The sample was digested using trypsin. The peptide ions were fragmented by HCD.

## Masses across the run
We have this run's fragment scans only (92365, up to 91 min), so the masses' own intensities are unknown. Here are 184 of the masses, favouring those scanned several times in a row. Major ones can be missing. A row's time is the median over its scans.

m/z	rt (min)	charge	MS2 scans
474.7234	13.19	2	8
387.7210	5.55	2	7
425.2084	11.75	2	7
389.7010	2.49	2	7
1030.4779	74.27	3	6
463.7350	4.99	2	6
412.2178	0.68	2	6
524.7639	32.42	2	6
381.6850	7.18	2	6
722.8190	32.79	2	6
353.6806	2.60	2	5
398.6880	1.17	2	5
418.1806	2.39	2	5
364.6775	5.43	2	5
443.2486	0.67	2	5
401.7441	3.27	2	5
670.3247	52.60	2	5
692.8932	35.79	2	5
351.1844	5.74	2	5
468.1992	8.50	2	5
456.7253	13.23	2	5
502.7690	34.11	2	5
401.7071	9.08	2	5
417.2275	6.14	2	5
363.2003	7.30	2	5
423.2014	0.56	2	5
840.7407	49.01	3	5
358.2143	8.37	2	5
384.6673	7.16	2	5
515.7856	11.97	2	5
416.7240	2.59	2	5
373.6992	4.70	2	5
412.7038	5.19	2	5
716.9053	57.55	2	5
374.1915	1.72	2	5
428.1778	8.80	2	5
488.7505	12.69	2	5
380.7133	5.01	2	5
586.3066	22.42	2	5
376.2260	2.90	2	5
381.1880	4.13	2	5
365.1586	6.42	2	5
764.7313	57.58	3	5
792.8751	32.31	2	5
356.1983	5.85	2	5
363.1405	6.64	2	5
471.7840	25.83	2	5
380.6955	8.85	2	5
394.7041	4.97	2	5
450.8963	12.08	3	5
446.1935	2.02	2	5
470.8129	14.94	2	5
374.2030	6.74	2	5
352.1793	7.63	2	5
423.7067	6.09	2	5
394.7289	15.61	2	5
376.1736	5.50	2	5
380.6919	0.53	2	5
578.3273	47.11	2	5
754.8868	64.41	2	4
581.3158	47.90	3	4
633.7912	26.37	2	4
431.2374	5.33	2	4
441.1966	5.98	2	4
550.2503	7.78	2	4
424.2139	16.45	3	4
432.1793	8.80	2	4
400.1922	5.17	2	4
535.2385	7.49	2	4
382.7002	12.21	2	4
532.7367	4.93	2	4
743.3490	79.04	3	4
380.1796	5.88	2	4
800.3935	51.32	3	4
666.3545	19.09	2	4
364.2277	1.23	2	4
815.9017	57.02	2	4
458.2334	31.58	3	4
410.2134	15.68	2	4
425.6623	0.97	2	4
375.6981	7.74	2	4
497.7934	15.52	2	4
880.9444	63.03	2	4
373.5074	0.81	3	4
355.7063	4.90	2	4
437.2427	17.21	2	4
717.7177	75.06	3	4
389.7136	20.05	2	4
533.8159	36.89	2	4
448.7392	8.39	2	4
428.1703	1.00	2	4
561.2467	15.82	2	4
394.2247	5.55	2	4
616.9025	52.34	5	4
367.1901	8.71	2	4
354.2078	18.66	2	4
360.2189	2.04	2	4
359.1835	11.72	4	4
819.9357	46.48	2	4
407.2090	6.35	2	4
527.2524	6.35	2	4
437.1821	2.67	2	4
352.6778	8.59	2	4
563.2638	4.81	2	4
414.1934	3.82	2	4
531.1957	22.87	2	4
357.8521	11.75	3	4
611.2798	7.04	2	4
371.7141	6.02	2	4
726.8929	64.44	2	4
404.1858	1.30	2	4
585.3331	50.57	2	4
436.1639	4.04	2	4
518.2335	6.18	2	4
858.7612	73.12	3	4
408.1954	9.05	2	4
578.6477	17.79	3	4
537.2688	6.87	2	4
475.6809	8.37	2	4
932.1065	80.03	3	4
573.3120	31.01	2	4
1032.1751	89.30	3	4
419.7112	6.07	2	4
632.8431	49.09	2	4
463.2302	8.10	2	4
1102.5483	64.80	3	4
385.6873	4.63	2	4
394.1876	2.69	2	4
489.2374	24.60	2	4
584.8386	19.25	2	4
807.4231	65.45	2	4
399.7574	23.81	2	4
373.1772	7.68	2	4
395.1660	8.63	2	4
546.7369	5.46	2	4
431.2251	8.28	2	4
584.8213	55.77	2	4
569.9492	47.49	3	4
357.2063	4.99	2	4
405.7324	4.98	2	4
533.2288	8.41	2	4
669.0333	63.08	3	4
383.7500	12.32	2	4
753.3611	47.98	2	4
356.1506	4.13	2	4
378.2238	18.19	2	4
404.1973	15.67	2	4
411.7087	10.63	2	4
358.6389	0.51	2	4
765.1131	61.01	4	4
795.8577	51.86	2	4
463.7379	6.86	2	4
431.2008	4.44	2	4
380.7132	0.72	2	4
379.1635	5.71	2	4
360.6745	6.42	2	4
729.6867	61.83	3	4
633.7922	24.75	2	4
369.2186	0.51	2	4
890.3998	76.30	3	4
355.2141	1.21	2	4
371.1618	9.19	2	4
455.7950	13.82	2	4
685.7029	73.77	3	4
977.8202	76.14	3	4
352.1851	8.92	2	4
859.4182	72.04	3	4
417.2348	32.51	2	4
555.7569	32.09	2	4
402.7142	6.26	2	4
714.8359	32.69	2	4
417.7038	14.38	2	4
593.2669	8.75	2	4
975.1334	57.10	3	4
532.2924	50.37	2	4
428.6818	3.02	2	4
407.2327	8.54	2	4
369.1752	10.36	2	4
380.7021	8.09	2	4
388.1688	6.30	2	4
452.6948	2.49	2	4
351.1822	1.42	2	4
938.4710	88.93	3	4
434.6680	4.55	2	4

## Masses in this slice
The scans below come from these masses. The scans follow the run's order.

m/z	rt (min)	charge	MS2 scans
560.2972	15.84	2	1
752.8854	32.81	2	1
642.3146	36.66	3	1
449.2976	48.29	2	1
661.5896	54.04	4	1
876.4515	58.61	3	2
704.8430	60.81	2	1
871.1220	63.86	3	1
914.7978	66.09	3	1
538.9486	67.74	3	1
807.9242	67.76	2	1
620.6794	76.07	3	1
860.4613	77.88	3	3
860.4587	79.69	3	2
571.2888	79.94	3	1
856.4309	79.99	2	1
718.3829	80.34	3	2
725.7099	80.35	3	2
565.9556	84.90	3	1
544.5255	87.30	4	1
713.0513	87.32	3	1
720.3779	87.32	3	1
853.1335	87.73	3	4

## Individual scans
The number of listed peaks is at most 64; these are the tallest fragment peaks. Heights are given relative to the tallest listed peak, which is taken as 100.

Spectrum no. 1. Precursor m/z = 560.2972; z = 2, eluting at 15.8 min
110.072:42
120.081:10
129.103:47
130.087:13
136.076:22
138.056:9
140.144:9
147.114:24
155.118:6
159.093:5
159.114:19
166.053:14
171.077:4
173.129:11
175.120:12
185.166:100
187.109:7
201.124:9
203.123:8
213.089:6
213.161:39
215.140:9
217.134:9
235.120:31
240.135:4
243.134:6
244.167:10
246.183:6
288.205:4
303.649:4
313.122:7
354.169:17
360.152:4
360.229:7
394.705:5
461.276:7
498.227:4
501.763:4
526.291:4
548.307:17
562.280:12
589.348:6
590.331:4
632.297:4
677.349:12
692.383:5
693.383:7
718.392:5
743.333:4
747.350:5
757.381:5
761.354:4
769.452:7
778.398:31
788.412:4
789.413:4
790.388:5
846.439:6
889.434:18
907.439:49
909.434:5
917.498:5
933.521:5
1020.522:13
Candidate sequences:
* VLETESTNVK - 0.99
Peaks accounted for:
129.103 → y1-H2O
130.087 → y1-NH3
147.114 → y1
185.166 → a2
213.161 → b2
215.140 → int. LE-CO
243.134 → int. LE
246.183 → y2
360.229 → y3
461.276 → y4
501.763 → y9-H2O(2+)
548.307 → y5
677.349 → y6
778.398 → y7
889.434 → y8-H2O
907.439 → y8
1020.522 → y9

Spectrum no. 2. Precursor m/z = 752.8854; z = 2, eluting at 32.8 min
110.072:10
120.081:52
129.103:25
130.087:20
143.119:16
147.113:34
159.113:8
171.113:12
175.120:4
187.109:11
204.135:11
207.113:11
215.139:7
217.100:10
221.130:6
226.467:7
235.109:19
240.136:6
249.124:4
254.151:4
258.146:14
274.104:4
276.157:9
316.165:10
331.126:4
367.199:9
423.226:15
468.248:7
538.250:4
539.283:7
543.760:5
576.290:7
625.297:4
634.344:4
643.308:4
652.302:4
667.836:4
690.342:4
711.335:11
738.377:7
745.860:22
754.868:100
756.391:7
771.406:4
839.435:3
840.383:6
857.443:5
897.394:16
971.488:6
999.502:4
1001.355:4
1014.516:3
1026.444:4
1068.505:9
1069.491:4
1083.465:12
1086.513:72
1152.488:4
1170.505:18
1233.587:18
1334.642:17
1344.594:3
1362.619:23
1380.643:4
Candidate sequences:
* AVTFSDLHTESGLK - 0.90
Peaks accounted for:
110.072 → Imm-H
120.081 → Imm-F
129.103 → y1-H2O
130.087 → y1-NH3
143.119 → a2
147.113 → y1
171.113 → b2
240.136 → int. SGL-H2O
254.151 → b3-H2O
258.146 → int. SGL
274.104 → int. ESG
634.344 → y6
667.836 → y12(2+)
771.406 → y7
999.502 → y9
1334.642 → y12
Apparently also in the isolation window: FSVSGEGEGDATYGK (2+), giving y2 204.135, b2 235.109, y3 367.199, y4 468.248, y5 539.283, y7 711.335, y9 897.394, y10 1026.444, y11 1083.465

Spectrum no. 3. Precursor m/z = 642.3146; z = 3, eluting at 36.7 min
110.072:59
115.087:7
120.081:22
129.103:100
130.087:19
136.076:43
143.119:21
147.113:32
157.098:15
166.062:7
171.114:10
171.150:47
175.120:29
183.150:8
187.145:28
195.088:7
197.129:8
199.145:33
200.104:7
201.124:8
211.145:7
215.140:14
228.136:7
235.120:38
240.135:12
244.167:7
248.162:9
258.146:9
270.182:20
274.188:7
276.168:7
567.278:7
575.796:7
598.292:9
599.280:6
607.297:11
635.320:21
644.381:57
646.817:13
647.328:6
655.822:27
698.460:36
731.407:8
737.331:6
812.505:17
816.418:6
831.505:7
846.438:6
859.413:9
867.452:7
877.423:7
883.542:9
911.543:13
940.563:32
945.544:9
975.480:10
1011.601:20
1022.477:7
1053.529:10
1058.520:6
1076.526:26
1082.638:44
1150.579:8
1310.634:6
Candidate sequences:
* GVTLEDPHTEDLSQEVR - 0.99
Peaks accounted for:
110.072 → Imm-H
129.103 → a2
157.098 → b2
175.120 → y1
240.135 → b3-H2O
258.146 → b3
274.188 → y2
598.292 → y10-H2O(2+)
607.297 → y10(2+)
646.817 → y11-H2O(2+)
655.822 → y11(2+)
731.407 → y6
846.438 → y7
975.480 → y8
1058.520 → y9-H2O
1076.526 → y9
1310.634 → y11
Apparently also in the isolation window: VVAAGANPVLITR (2+), giving b2 199.145, b3 270.182, y2 276.168, y6 698.460, y7 812.505, y8 883.542, y9 940.563, y10 1011.601, y11 1082.638

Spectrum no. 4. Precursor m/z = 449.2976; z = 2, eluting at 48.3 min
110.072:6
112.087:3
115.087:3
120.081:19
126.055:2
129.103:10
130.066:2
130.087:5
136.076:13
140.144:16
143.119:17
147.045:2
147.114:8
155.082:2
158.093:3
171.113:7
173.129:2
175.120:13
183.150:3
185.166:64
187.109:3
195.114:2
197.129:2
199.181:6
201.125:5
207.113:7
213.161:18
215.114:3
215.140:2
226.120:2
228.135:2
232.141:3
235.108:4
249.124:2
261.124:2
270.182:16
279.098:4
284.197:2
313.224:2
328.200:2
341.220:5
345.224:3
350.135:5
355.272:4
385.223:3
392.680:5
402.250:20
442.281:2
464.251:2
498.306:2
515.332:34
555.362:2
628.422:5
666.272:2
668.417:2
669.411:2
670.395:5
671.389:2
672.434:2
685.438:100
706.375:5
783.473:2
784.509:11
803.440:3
Candidate sequences:
* LVGIIGLGR - 0.50
* LVGLLGLGR - 0.50
I/L variants: identical fragment masses.
Peaks accounted for, assuming the first:
112.087 → Imm-R-NH3
143.119 → int. GI-CO
158.093 → y1-NH3
171.113 → int. GI
175.120 → y1
185.166 → a2
213.161 → b2
215.114 → y2-NH3
228.135 → int. GLG
232.141 → y2
270.182 → b3
284.197 → int. GII
328.200 → y3-NH3
341.220 → int. GIIG
345.224 → y3
385.223 → y4-NH3
402.250 → y4
498.306 → y5-NH3
515.332 → y5
628.422 → y6
668.417 → y7-NH3
685.438 → y7
784.509 → y8

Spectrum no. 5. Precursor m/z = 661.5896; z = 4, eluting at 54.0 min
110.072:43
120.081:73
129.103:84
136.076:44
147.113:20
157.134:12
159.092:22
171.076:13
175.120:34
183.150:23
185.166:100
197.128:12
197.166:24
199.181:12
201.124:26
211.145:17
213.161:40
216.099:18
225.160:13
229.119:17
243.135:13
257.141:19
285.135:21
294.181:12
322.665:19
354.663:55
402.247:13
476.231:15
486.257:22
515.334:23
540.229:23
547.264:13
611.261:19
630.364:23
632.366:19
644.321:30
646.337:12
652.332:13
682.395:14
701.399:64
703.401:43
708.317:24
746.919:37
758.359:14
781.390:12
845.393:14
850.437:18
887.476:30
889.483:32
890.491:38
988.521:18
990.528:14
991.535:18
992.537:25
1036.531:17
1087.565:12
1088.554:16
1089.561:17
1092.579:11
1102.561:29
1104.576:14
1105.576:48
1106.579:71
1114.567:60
Candidate sequences:
* IKEDPSLKPILEEIESGGPAAM(ox)M(ox)R - 0.90
Peaks accounted for:
175.120 → y1
225.160 → b2-NH3
322.665 → y6-CH4SO(2+)
354.663 → y6(2+)
476.231 → y4-CH4SO
486.257 → b4
540.229 → y4
547.264 → y5-CH4SO
611.261 → y5
644.321 → y6-CH4SO
652.332 → b6-H2O
682.395 → b12(2+)
708.317 → y6
746.919 → b13(2+)
758.359 → y8-CH4SO
845.393 → y9-CH4SO

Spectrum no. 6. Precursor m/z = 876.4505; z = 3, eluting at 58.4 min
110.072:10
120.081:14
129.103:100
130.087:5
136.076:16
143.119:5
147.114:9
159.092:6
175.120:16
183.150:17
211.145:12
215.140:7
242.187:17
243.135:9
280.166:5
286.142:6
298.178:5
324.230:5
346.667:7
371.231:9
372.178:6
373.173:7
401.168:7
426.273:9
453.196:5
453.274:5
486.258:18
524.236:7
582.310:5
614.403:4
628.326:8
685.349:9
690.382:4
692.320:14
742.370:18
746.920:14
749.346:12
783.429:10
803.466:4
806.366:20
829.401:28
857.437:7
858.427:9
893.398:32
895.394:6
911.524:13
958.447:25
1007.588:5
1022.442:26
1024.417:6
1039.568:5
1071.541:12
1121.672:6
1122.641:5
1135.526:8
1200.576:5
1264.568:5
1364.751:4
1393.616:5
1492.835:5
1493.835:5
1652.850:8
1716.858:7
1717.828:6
Relative to scan 5, this peptide measures about 16.00 Da lighter. Shared peaks include scan 5's b4, b13(2+) and y1. Shifted by that mass, divided by the ion's charge: that scan's y4 to 524.236, y6 to 692.320, y6(2+) to 346.667.
Candidate sequences:
* IKEDPSLKPILEEIESGGPAAMM(ox)R - 0.55
* IKEDPSLKPILEEIESGGPAAM(ox)MR - 0.40
Same sequence; the site is what is uncertain.
Peaks accounted for, assuming the first:
175.120 → y1
242.187 → b2
280.166 → int. PSL-H2O
298.178 → int. PSL
324.230 → int. PIL
346.667 → y6(2+)
371.231 → b3
372.178 → int. LEE
373.173 → int. KED
426.273 → int. PSLK
453.196 → y3
453.274 → int. PILE
486.258 → b4
524.236 → y4
628.326 → y6-CH4SO
685.349 → y7-CH4SO
692.320 → y6
742.370 → y8-CH4SO
746.920 → b13(2+)
749.346 → y7
783.429 → b7
803.466 → b14(2+)
806.366 → y8
829.401 → y9-CH4SO
893.398 → y9
911.524 → b8
958.447 → y10-CH4SO
1022.442 → y10
1071.541 → y20(2+)
1121.672 → b10
1135.526 → y11
1200.576 → y12-CH4SO
1264.568 → y12
1393.616 → y13
1492.835 → b13
1493.835 → b13+i
1716.858 → y16

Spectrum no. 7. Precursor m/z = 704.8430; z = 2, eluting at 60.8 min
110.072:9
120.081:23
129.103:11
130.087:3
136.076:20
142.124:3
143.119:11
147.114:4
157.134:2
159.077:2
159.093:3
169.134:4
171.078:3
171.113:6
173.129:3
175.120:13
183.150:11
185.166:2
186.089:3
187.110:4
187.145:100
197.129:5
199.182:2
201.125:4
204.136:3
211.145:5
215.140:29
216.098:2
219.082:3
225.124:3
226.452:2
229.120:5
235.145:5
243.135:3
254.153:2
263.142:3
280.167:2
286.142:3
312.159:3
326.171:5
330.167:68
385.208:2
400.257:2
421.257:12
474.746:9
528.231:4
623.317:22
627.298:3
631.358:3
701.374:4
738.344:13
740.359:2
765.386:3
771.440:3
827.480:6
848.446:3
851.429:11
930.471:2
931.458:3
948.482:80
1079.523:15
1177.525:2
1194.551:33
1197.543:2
Candidate sequences:
* TIDMPLDSDVFR - 0.99
Peaks accounted for:
120.081 → Imm-F
175.120 → y1
183.150 → int. PL-CO
187.145 → a2
197.129 → b2-H2O
201.125 → int. ID-CO
211.145 → int. PL
215.140 → b2
229.120 → int. ID
312.159 → b3-H2O
326.171 → int. PLD
330.167 → b3
421.257 → y3
474.746 → y8(2+)
528.231 → int. PLDSD
623.317 → y5
627.298 → int. PLDSDV
738.344 → y6
851.429 → y7
930.471 → y8-H2O
931.458 → y8-NH3
948.482 → y8
1079.523 → y9
1177.525 → y10-NH3
1194.551 → y10

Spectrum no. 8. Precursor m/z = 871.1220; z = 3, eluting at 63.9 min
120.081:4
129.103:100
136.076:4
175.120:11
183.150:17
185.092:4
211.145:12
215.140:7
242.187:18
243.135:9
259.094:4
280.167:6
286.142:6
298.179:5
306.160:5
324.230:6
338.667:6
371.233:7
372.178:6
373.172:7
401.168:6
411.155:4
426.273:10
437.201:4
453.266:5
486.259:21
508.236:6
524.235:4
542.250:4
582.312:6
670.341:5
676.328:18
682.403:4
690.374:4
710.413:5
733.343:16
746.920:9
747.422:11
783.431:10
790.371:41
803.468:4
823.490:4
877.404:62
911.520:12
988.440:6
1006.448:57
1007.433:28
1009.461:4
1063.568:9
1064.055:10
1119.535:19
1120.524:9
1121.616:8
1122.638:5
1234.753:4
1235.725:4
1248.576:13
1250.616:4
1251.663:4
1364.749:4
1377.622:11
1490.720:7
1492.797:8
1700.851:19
Against scan 5, this peptide measures about 31.99 Da lighter. Shared peaks include scan 5's b4, b12(2+), b13(2+) and y1. Shifted by that mass, divided by the ion's charge: scan 5's y4 to 508.236, y6 to 676.328, y6(2+) to 338.667.
Candidate sequences:
* IKEDPSLKPILEEIESGGPAAMMR - 0.99
Peaks accounted for:
175.120 → y1
183.150 → int. PI-CO
185.092 → int. PS
211.145 → int. PI
215.140 → int. LE-CO
242.187 → b2
243.135 → int. LE
259.094 → int. EE
280.167 → int. PSL-H2O
298.179 → int. PSL
306.160 → y2
324.230 → int. PIL
338.667 → y6(2+)
371.233 → b3
372.178 → int. LEE
373.172 → int. KED
426.273 → int. PSLK
437.201 → y3
486.259 → b4
508.236 → y4
582.312 → int. PILEE
670.341 → b6
676.328 → y6
682.403 → b12(2+)
733.343 → y7
746.920 → b13(2+)
747.422 → b13(2+)+i
783.431 → b7
790.371 → y8
803.468 → b14(2+)
877.404 → y9
911.520 → b8
988.440 → y10-H2O
1006.448 → y10
1063.568 → y20(2+)
1119.535 → y11
1234.753 → b11
1248.576 → y12
1377.622 → y13
1490.720 → y14
1700.851 → y16

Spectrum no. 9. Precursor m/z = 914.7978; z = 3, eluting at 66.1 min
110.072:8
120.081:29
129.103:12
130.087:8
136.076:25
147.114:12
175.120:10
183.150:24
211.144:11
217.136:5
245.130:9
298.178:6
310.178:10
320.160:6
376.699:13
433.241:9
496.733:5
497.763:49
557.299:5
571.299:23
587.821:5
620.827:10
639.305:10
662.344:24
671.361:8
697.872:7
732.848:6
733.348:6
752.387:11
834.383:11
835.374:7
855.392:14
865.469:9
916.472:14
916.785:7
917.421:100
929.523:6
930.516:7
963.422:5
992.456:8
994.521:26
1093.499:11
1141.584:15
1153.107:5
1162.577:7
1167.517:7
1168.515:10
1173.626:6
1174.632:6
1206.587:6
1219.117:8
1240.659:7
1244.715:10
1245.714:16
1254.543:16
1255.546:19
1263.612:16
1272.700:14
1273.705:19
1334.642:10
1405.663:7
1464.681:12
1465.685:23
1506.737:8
Candidate sequences: unassigned

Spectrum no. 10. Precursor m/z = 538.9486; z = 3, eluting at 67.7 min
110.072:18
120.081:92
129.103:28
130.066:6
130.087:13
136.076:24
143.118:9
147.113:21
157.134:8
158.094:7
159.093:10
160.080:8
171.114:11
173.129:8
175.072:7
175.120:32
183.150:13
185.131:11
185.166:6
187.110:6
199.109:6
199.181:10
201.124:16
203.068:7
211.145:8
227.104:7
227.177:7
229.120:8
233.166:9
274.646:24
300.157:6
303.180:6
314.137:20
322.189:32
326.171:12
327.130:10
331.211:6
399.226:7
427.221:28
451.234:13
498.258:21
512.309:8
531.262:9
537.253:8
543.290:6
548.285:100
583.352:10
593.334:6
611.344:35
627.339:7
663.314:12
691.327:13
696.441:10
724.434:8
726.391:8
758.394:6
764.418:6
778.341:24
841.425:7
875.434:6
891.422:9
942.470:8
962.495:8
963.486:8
Candidate sequences:
* LPTDIALLDDPEFR - 0.99
Peaks accounted for:
120.081 → Imm-F
157.134 → int. IA-CO
158.094 → y1-NH3
171.114 → int. PT-CO
175.120 → y1
183.150 → a2
185.131 → int. IA
199.109 → int. PT
199.181 → int. LL-CO
201.124 → int. DI-CO
211.145 → b2
227.104 → int. PE
227.177 → int. LL
229.120 → int. DI
274.646 → y4(2+)
300.157 → int. DIA
314.137 → int. PTD
322.189 → y2
399.226 → a4
427.221 → b4
451.234 → y3
498.258 → int. PTDIA
531.262 → y4-NH3
548.285 → y4
583.352 → a6
593.334 → b6-H2O
611.344 → b6
663.314 → y5
724.434 → b7
778.341 → y6
891.422 → y7

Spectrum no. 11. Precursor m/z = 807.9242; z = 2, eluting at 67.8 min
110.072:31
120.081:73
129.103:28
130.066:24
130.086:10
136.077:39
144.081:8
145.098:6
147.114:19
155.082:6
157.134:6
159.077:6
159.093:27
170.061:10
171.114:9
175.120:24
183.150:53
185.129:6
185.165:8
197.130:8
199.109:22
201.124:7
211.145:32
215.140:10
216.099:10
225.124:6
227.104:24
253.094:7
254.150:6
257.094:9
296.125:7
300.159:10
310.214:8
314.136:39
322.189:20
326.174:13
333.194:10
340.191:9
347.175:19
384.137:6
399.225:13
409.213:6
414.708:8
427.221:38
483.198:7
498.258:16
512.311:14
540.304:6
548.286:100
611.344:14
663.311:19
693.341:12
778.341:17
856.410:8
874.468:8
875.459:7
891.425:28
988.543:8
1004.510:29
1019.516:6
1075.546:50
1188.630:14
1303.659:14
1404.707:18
The same neutral mass as scan 10, at another charge and at about the same time. Shared peaks include scan 10's b4, b6, y1, y2, y4, y5, y6 and y7.
Candidate sequences:
* LPTDIALLDDPEFR - 0.99
Peaks accounted for:
120.081 → Imm-F
157.134 → int. IA-CO
171.114 → int. PT-CO
175.120 → y1
183.150 → a2
185.129 → int. IA
199.109 → int. PT
211.145 → b2
227.104 → int. PE
296.125 → int. PTD-H2O
300.159 → int. DIA
314.136 → int. PTD
322.189 → y2
399.225 → a4
409.213 → b4-H2O
427.221 → b4
498.258 → int. PTDIA
512.311 → a5
540.304 → b5
548.286 → y4
611.344 → b6
663.311 → y5
778.341 → y6
891.425 → y7
1004.510 → y8
1075.546 → y9
1188.630 → y10
1303.659 → y11
1404.707 → y12

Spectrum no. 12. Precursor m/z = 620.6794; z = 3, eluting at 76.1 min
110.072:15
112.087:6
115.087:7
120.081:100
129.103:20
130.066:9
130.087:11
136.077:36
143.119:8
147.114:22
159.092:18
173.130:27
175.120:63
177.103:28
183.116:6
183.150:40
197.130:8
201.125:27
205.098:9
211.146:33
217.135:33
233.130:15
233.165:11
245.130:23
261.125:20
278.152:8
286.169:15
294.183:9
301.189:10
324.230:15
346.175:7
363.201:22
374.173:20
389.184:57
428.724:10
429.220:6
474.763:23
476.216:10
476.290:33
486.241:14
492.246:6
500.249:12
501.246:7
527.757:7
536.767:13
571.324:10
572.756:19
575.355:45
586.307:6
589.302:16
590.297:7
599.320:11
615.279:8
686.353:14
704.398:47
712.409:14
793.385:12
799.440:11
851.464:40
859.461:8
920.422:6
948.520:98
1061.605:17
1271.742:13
Candidate sequences:
* LSPYQPILPFEVLSTR - 0.99
Peaks accounted for:
112.087 → Imm-R-NH3
120.081 → Imm-F
136.077 → Imm-Y
173.130 → a2
175.120 → y1
183.116 → b2-H2O
183.150 → int. PI-CO
201.125 → b2
211.146 → int. PI
217.135 → int. PF-CO
233.130 → int. PY-CO
245.130 → int. PF
261.125 → int. PY
324.230 → int. PIL
346.175 → y3-NH3
363.201 → y3
374.173 → int. PFE
389.184 → int. PYQ
474.763 → y8(2+)
476.216 → int. SPYQ
476.290 → y4
486.241 → int. PYQP
575.355 → y5
589.302 → b5
599.320 → int. PYQPI
686.353 → b6
704.398 → y6
712.409 → int. PYQPIL
799.440 → b7
851.464 → y7
948.520 → y8
1061.605 → y9
1271.742 → y11

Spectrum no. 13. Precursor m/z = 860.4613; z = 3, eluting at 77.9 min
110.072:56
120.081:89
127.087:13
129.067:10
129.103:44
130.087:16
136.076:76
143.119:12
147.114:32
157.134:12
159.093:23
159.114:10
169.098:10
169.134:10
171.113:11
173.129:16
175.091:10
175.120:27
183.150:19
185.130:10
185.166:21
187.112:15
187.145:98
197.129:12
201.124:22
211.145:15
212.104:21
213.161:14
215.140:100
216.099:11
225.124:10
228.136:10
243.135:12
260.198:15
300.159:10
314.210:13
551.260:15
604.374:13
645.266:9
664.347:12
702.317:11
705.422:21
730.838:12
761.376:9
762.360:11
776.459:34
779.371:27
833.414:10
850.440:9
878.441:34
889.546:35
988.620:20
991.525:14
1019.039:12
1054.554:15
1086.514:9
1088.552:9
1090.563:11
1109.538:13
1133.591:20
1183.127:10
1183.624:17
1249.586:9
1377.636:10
Candidate sequences:
* TLVSAAGESFTYQTLVIATGSTVLK with a sodium ion in place of a proton (+21.982 Da); the site is not settled - 0.90
Peaks accounted for:
120.081 → Imm-F
129.067 → int. AG
129.103 → y1-H2O
130.087 → y1-NH3
136.076 → Imm-Y
147.114 → y1
157.134 → int. IA-CO
173.129 → int. TV-CO
185.130 → int. IA
185.166 → int. LV-CO
187.145 → a2
197.129 → b2-H2O
201.124 → int. TV
213.161 → int. LV
215.140 → b2
260.198 → y2
314.210 → b3
604.374 → y6
705.422 → y7
776.459 → y8
889.546 → y9
988.620 → y10
1019.039 → y19(2+)
1054.554 → y20(2+)
1086.514 → b11
1133.591 → y22(2+)
1183.127 → y23(2+)
1183.624 → y23(2+)+i
1249.586 → b12
1377.636 → b13

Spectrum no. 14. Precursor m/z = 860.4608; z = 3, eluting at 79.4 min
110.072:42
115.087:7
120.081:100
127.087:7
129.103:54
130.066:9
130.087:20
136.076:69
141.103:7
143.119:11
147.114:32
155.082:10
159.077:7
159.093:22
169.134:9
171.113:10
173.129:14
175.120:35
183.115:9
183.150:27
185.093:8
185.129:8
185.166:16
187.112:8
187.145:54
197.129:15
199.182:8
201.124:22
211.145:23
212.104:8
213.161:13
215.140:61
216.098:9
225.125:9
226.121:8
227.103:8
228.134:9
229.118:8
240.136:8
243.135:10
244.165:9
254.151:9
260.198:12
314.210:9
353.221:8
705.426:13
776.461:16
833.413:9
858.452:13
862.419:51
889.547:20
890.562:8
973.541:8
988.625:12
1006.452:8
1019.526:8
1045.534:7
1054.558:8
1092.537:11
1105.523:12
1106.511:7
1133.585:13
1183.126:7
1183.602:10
Candidate sequences:
* TLVSAAGESFTYQTLVIATGSTVLK, carrying a sodium ion in place of a proton (+21.982 Da) at an undetermined site - 0.40
Peaks accounted for:
120.081 → Imm-F
129.103 → y1-H2O
130.087 → y1-NH3
136.076 → Imm-Y
147.114 → y1
159.077 → int. SA
173.129 → int. TV-CO
183.115 → int. TV-H2O
185.129 → int. IA
185.166 → int. LV-CO
187.145 → a2
197.129 → b2-H2O
201.124 → int. TV
213.161 → int. LV
215.140 → b2
260.198 → y2
314.210 → b3
705.426 → y7
776.461 → y8
889.547 → y9
988.625 → y10
1045.534 → y20-H2O(2+)
1054.558 → y20(2+)
1133.585 → y22(2+)
1183.126 → y23(2+)

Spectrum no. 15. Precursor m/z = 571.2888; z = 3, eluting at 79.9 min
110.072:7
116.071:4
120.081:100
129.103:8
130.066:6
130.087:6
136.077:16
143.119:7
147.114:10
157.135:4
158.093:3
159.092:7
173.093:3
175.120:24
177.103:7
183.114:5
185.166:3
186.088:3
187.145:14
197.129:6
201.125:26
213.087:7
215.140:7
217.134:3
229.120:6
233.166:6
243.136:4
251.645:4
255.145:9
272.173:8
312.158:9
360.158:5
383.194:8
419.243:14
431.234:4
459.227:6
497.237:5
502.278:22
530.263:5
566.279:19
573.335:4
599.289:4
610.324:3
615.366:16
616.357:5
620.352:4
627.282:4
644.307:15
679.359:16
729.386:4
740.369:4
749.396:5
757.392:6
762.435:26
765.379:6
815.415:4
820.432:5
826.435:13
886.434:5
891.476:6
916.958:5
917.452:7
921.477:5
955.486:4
Candidate sequences:
* FPDVANLEFLM(ox)FPR - 0.99
Peaks accounted for:
120.081 → Imm-F
158.093 → y1-NH3
175.120 → y1
186.088 → int. AN
213.087 → int. PD
215.140 → int. LE-CO
217.134 → a2
243.136 → int. LE
255.145 → y2-NH3
272.173 → y2
312.158 → int. PDV
360.158 → b3
383.194 → int. PDVA
419.243 → y3
431.234 → a4
459.227 → b4
497.237 → int. PDVAN
502.278 → y4-CH4SO
530.263 → b5
566.279 → y4
610.324 → int. PDVANL
615.366 → y5-CH4SO
627.282 → b6-NH3
644.307 → b6
679.359 → y5
740.369 → b7-NH3
757.392 → b7
762.435 → y6-CH4SO
826.435 → y6
886.434 → b8
891.476 → y7-CH4SO

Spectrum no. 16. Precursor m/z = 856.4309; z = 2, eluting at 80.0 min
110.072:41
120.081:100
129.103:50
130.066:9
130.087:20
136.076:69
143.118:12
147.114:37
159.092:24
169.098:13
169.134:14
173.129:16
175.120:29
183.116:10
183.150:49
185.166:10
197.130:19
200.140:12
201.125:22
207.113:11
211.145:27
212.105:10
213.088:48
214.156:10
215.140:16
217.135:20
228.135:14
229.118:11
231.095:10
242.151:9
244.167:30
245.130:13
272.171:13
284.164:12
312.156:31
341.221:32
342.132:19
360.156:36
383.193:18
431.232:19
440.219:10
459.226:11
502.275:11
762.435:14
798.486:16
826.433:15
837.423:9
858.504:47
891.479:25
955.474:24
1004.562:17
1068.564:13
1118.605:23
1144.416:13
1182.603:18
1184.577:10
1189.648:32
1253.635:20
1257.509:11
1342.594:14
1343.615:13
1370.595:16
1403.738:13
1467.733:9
Same neutral mass as scan 15, in a different charge state and at about the same time. The peaks in common include scan 15's b3, b4, y1, y2 and y6.
Candidate sequences:
* FPDVANLEFLM(ox)FPR - 0.99
Peaks accounted for:
120.081 → Imm-F
175.120 → y1
217.135 → a2
245.130 → b2
272.171 → y2
312.156 → int. PDV
360.156 → b3
383.193 → int. PDVA
431.232 → a4
459.226 → b4
762.435 → y6-CH4SO
826.433 → y6
891.479 → y7-CH4SO
955.474 → y7
1004.562 → y8-CH4SO
1068.564 → y8
1118.605 → y9-CH4SO
1182.603 → y9
1189.648 → y10-CH4SO
1253.635 → y10
1403.738 → y12-CH4SO
1467.733 → y12

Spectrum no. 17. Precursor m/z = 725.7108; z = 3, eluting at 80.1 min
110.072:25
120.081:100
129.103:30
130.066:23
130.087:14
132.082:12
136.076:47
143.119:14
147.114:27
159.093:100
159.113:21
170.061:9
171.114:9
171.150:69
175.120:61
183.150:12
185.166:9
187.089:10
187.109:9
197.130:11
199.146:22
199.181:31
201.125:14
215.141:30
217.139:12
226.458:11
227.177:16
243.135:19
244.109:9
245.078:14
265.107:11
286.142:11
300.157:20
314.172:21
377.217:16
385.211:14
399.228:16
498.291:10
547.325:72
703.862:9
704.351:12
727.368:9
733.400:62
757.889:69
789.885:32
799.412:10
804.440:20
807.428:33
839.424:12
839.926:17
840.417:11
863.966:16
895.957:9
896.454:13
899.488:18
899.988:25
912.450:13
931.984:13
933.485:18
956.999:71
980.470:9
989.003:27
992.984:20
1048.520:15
Candidate sequences: no reliable match

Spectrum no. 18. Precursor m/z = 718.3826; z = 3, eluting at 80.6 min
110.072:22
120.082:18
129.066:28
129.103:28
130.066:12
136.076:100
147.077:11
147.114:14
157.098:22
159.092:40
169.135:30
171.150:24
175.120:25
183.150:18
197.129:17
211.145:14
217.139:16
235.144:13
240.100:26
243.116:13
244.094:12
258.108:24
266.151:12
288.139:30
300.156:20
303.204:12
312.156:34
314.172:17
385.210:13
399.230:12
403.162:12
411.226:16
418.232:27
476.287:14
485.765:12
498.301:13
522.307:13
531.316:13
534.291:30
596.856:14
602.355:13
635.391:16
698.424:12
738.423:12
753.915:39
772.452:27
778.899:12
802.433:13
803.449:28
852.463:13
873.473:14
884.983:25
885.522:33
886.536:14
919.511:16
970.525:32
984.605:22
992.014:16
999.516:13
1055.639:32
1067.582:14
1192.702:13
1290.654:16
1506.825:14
Candidate sequences:
* VVDALVPLAEM(ox)FNYVSTLR - 0.99
Peaks accounted for:
120.082 → Imm-F
136.076 → Imm-Y
171.150 → a2
175.120 → y1
300.156 → int. DAL
314.172 → b3
385.210 → b4
399.230 → int. VDAL
411.226 → int. PLAE
476.287 → y4
498.301 → b5
738.423 → y6
778.899 → y13(2+)
852.463 → y7
884.983 → y15(2+)
999.516 → y8
Apparently also in the isolation window: EQYWSPVDVYVGGAEHAVLHLLYAR (4+), giving b2 258.108, y4 522.307, y5 635.391, y6 772.452, y8 984.605, y9 1055.639, y10 1192.702, y14 1506.825

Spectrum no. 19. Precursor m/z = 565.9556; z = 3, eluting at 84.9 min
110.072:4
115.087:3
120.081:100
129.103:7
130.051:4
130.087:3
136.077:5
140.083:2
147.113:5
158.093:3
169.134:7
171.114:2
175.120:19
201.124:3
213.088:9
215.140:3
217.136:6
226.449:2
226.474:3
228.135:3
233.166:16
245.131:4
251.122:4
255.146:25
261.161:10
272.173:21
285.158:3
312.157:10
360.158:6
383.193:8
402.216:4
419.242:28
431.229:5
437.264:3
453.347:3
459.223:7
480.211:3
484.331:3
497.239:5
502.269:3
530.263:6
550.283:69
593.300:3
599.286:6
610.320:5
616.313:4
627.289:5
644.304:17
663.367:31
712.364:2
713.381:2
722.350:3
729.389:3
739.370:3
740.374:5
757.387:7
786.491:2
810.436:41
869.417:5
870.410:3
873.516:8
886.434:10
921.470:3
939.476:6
Against scan 15, the neutral mass is about 16.00 Da lighter. Recurring here: that scan's b4, b5, b6, b7, b8, y1, y2 and y3. Shifted by that mass: scan 15's y4 to 550.283, y5 to 663.367, y6 to 810.436.
Candidate sequences:
* FPDVANLEFLMFPR - 0.99
Peaks accounted for:
120.081 → Imm-F
158.093 → y1-NH3
171.114 → int. VA
175.120 → y1
213.088 → int. PD
217.136 → a2
228.135 → int. NL
233.166 → int. FL-CO
245.131 → b2
255.146 → y2-NH3
261.161 → int. FL
272.173 → y2
285.158 → int. VAN
312.157 → int. PDV
360.158 → b3
383.193 → int. PDVA
402.216 → y3-NH3
419.242 → y3
431.229 → a4
459.223 → b4
497.239 → int. PDVAN
502.269 → a5
530.263 → b5
550.283 → y4
610.320 → y10-H2O(2+)
616.313 → a6
644.304 → b6
663.367 → y5
757.387 → b7
810.436 → y6
886.434 → b8
921.470 → y7-H2O
939.476 → y7

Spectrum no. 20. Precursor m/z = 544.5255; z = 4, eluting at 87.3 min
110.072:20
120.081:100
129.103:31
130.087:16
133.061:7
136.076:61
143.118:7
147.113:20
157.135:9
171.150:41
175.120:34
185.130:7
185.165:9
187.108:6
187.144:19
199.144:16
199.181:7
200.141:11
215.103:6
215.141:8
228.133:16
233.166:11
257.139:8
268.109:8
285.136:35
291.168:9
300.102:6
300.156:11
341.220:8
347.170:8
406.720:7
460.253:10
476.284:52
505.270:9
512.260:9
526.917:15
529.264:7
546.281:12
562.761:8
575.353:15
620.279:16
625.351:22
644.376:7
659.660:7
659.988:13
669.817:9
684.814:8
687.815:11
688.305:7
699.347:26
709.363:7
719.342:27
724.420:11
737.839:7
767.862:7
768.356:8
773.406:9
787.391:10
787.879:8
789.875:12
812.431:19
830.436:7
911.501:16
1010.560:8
Candidate sequences:
* VVDALVPLAEMFNYVSTLR plus a calcium ion in place of two protons (+37.947 Da), site not determined - 0.40
Peaks accounted for:
120.081 → Imm-F
136.076 → Imm-Y
171.150 → a2
175.120 → y1
199.144 → b2
300.156 → int. DAL
476.284 → y4
575.353 → y5
789.875 → y13(2+)

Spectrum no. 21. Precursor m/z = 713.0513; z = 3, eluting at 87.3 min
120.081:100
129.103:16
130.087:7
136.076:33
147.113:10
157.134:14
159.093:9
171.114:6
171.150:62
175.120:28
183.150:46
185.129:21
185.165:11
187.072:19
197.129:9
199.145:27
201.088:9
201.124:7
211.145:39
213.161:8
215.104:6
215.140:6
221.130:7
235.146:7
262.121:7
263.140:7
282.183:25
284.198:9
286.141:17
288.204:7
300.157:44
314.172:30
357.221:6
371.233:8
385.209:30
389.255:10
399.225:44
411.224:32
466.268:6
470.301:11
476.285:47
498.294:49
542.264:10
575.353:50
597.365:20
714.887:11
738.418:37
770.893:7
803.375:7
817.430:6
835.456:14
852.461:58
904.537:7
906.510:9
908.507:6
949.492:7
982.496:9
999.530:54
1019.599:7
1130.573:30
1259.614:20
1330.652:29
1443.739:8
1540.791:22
Compared with scan 18, the neutral mass is about 15.99 Da lighter. The peaks in common include that scan's b3, b4, b5, y1, y4, y6, y7 and y8. Moved by the same mass, divided by the ion's charge: scan 18's y13(2+) to 770.893.
Candidate sequences:
* VVDALVPLAEMFNYVSTLR - 0.99
Peaks accounted for:
120.081 → Imm-F
136.076 → Imm-Y
157.134 → int. AL-CO
171.150 → a2
175.120 → y1
183.150 → int. PL-CO
185.129 → int. AL
185.165 → int. LV-CO
187.072 → int. DA
197.129 → int. VP
199.145 → b2
201.088 → int. AE
211.145 → int. PL
213.161 → int. LV
215.104 → int. VD
215.140 → int. TL
235.146 → int. YV-CO
262.121 → int. FN
263.140 → int. YV
282.183 → int. PLA
284.198 → int. ALV
286.141 → int. VDA
288.204 → y2
300.157 → int. DAL
314.172 → b3
385.209 → b4
389.255 → y3
399.225 → int. VDAL
411.224 → int. PLAE
470.301 → a5
476.285 → y4
498.294 → b5
542.264 → int. PLAEM
575.353 → y5
597.365 → b6
738.418 → y6
770.893 → y13(2+)
852.461 → y7
982.496 → y8-NH3
999.530 → y8
1130.573 → y9
1259.614 → y10
1330.652 → y11
1443.739 → y12
1540.791 → y13

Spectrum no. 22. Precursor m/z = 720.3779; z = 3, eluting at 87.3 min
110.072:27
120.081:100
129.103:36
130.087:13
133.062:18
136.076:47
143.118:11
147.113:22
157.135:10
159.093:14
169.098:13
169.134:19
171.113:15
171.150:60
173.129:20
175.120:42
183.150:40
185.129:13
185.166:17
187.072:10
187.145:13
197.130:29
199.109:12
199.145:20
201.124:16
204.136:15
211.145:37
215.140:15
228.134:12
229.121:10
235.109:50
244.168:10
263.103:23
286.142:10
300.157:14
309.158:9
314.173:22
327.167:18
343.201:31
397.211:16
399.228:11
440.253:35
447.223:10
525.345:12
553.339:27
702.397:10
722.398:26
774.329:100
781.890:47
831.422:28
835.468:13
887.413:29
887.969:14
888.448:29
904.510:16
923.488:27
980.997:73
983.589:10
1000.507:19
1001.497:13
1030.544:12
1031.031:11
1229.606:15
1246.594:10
Candidate sequences:
* VVDALVPLAEMFNYVSTLR + a sodium ion in place of a proton (+21.982 Da) (site open) - 0.30
Peaks accounted for:
120.081 → Imm-F
136.076 → Imm-Y
171.150 → a2
175.120 → y1
199.145 → b2
286.142 → int. VDA
300.157 → int. DAL
314.173 → b3
399.228 → int. VDAL
781.890 → y13(2+)
831.422 → y14(2+)
887.969 → y15(2+)
923.488 → y16(2+)
980.997 → y17(2+)
1030.544 → y18(2+)

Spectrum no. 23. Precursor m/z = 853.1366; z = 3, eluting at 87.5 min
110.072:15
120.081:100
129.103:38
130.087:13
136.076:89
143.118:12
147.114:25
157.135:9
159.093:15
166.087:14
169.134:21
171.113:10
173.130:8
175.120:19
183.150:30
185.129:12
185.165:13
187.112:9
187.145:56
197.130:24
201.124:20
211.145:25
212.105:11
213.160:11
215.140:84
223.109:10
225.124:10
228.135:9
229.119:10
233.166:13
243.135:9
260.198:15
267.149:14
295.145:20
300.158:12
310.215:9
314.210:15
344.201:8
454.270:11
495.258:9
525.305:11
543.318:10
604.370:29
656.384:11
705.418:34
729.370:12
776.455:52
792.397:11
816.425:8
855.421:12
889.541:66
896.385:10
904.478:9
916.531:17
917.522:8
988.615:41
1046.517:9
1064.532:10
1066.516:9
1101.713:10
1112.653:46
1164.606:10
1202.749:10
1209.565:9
Relative to scan 13, this peptide measures about 21.97 Da lighter. Recurring here: scan 13's b3, y1, y2, y6, y7, y8, y9 and y10. Moved by the same mass: scan 13's b11 to 1064.532.
Candidate sequences:
* TLVSAAGESFTYQTLVIATGSTVLK - 0.90
Peaks accounted for:
120.081 → Imm-F
129.103 → y1-H2O
130.087 → y1-NH3
136.076 → Imm-Y
147.114 → y1
157.135 → int. IA-CO
173.130 → int. TV-CO
185.129 → int. IA
185.165 → int. LV-CO
187.145 → a2
197.130 → b2-H2O
201.124 → int. TV
213.160 → int. LV
215.140 → b2
260.198 → y2
314.210 → b3
454.270 → b5-H2O
525.305 → b6-H2O
543.318 → b6
604.370 → y6
705.418 → y7
776.455 → y8
889.541 → y9
988.615 → y10
1046.517 → b11-H2O
1064.532 → b11
1202.749 → y12

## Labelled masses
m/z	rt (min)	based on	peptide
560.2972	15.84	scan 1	VLETESTNVK
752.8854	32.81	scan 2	AVTFSDLHTESGLK
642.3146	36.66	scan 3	GVTLEDPHTEDLSQEVR
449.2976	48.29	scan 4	LVGIIGLGR (I or L uncertain)
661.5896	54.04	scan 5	IKEDPSLKPILEEIESGGPAAM(ox)M(ox)R
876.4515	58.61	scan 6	IKEDPSLKPILEEIESGGPAAMM(ox)R (site uncertain)
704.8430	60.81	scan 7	TIDMPLDSDVFR
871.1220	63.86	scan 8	IKEDPSLKPILEEIESGGPAAMMR
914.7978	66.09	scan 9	not assigned
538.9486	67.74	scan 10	LPTDIALLDDPEFR
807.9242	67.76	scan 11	LPTDIALLDDPEFR
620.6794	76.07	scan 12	LSPYQPILPFEVLSTR
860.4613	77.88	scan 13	TLVSAAGESFTYQTLVIATGSTVLK, carrying a sodium ion in place of a proton (+21.982 Da) at an undetermined site
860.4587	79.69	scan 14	TLVSAAGESFTYQTLVIATGSTVLK + a sodium ion in place of a proton (+21.982 Da) (site open) (only a guess)
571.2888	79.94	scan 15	FPDVANLEFLM(ox)FPR
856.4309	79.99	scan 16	FPDVANLEFLM(ox)FPR
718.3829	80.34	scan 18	VVDALVPLAEM(ox)FNYVSTLR
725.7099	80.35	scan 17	not assigned
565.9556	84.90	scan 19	FPDVANLEFLMFPR
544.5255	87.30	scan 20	VVDALVPLAEMFNYVSTLR + a calcium ion in place of two protons (+37.947 Da) (site open) (only a guess)
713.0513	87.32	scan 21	VVDALVPLAEMFNYVSTLR
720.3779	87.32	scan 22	VVDALVPLAEMFNYVSTLR with a sodium ion in place of a proton (+21.982 Da); the site is not settled (only a guess)
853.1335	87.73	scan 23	TLVSAAGESFTYQTLVIATGSTVLK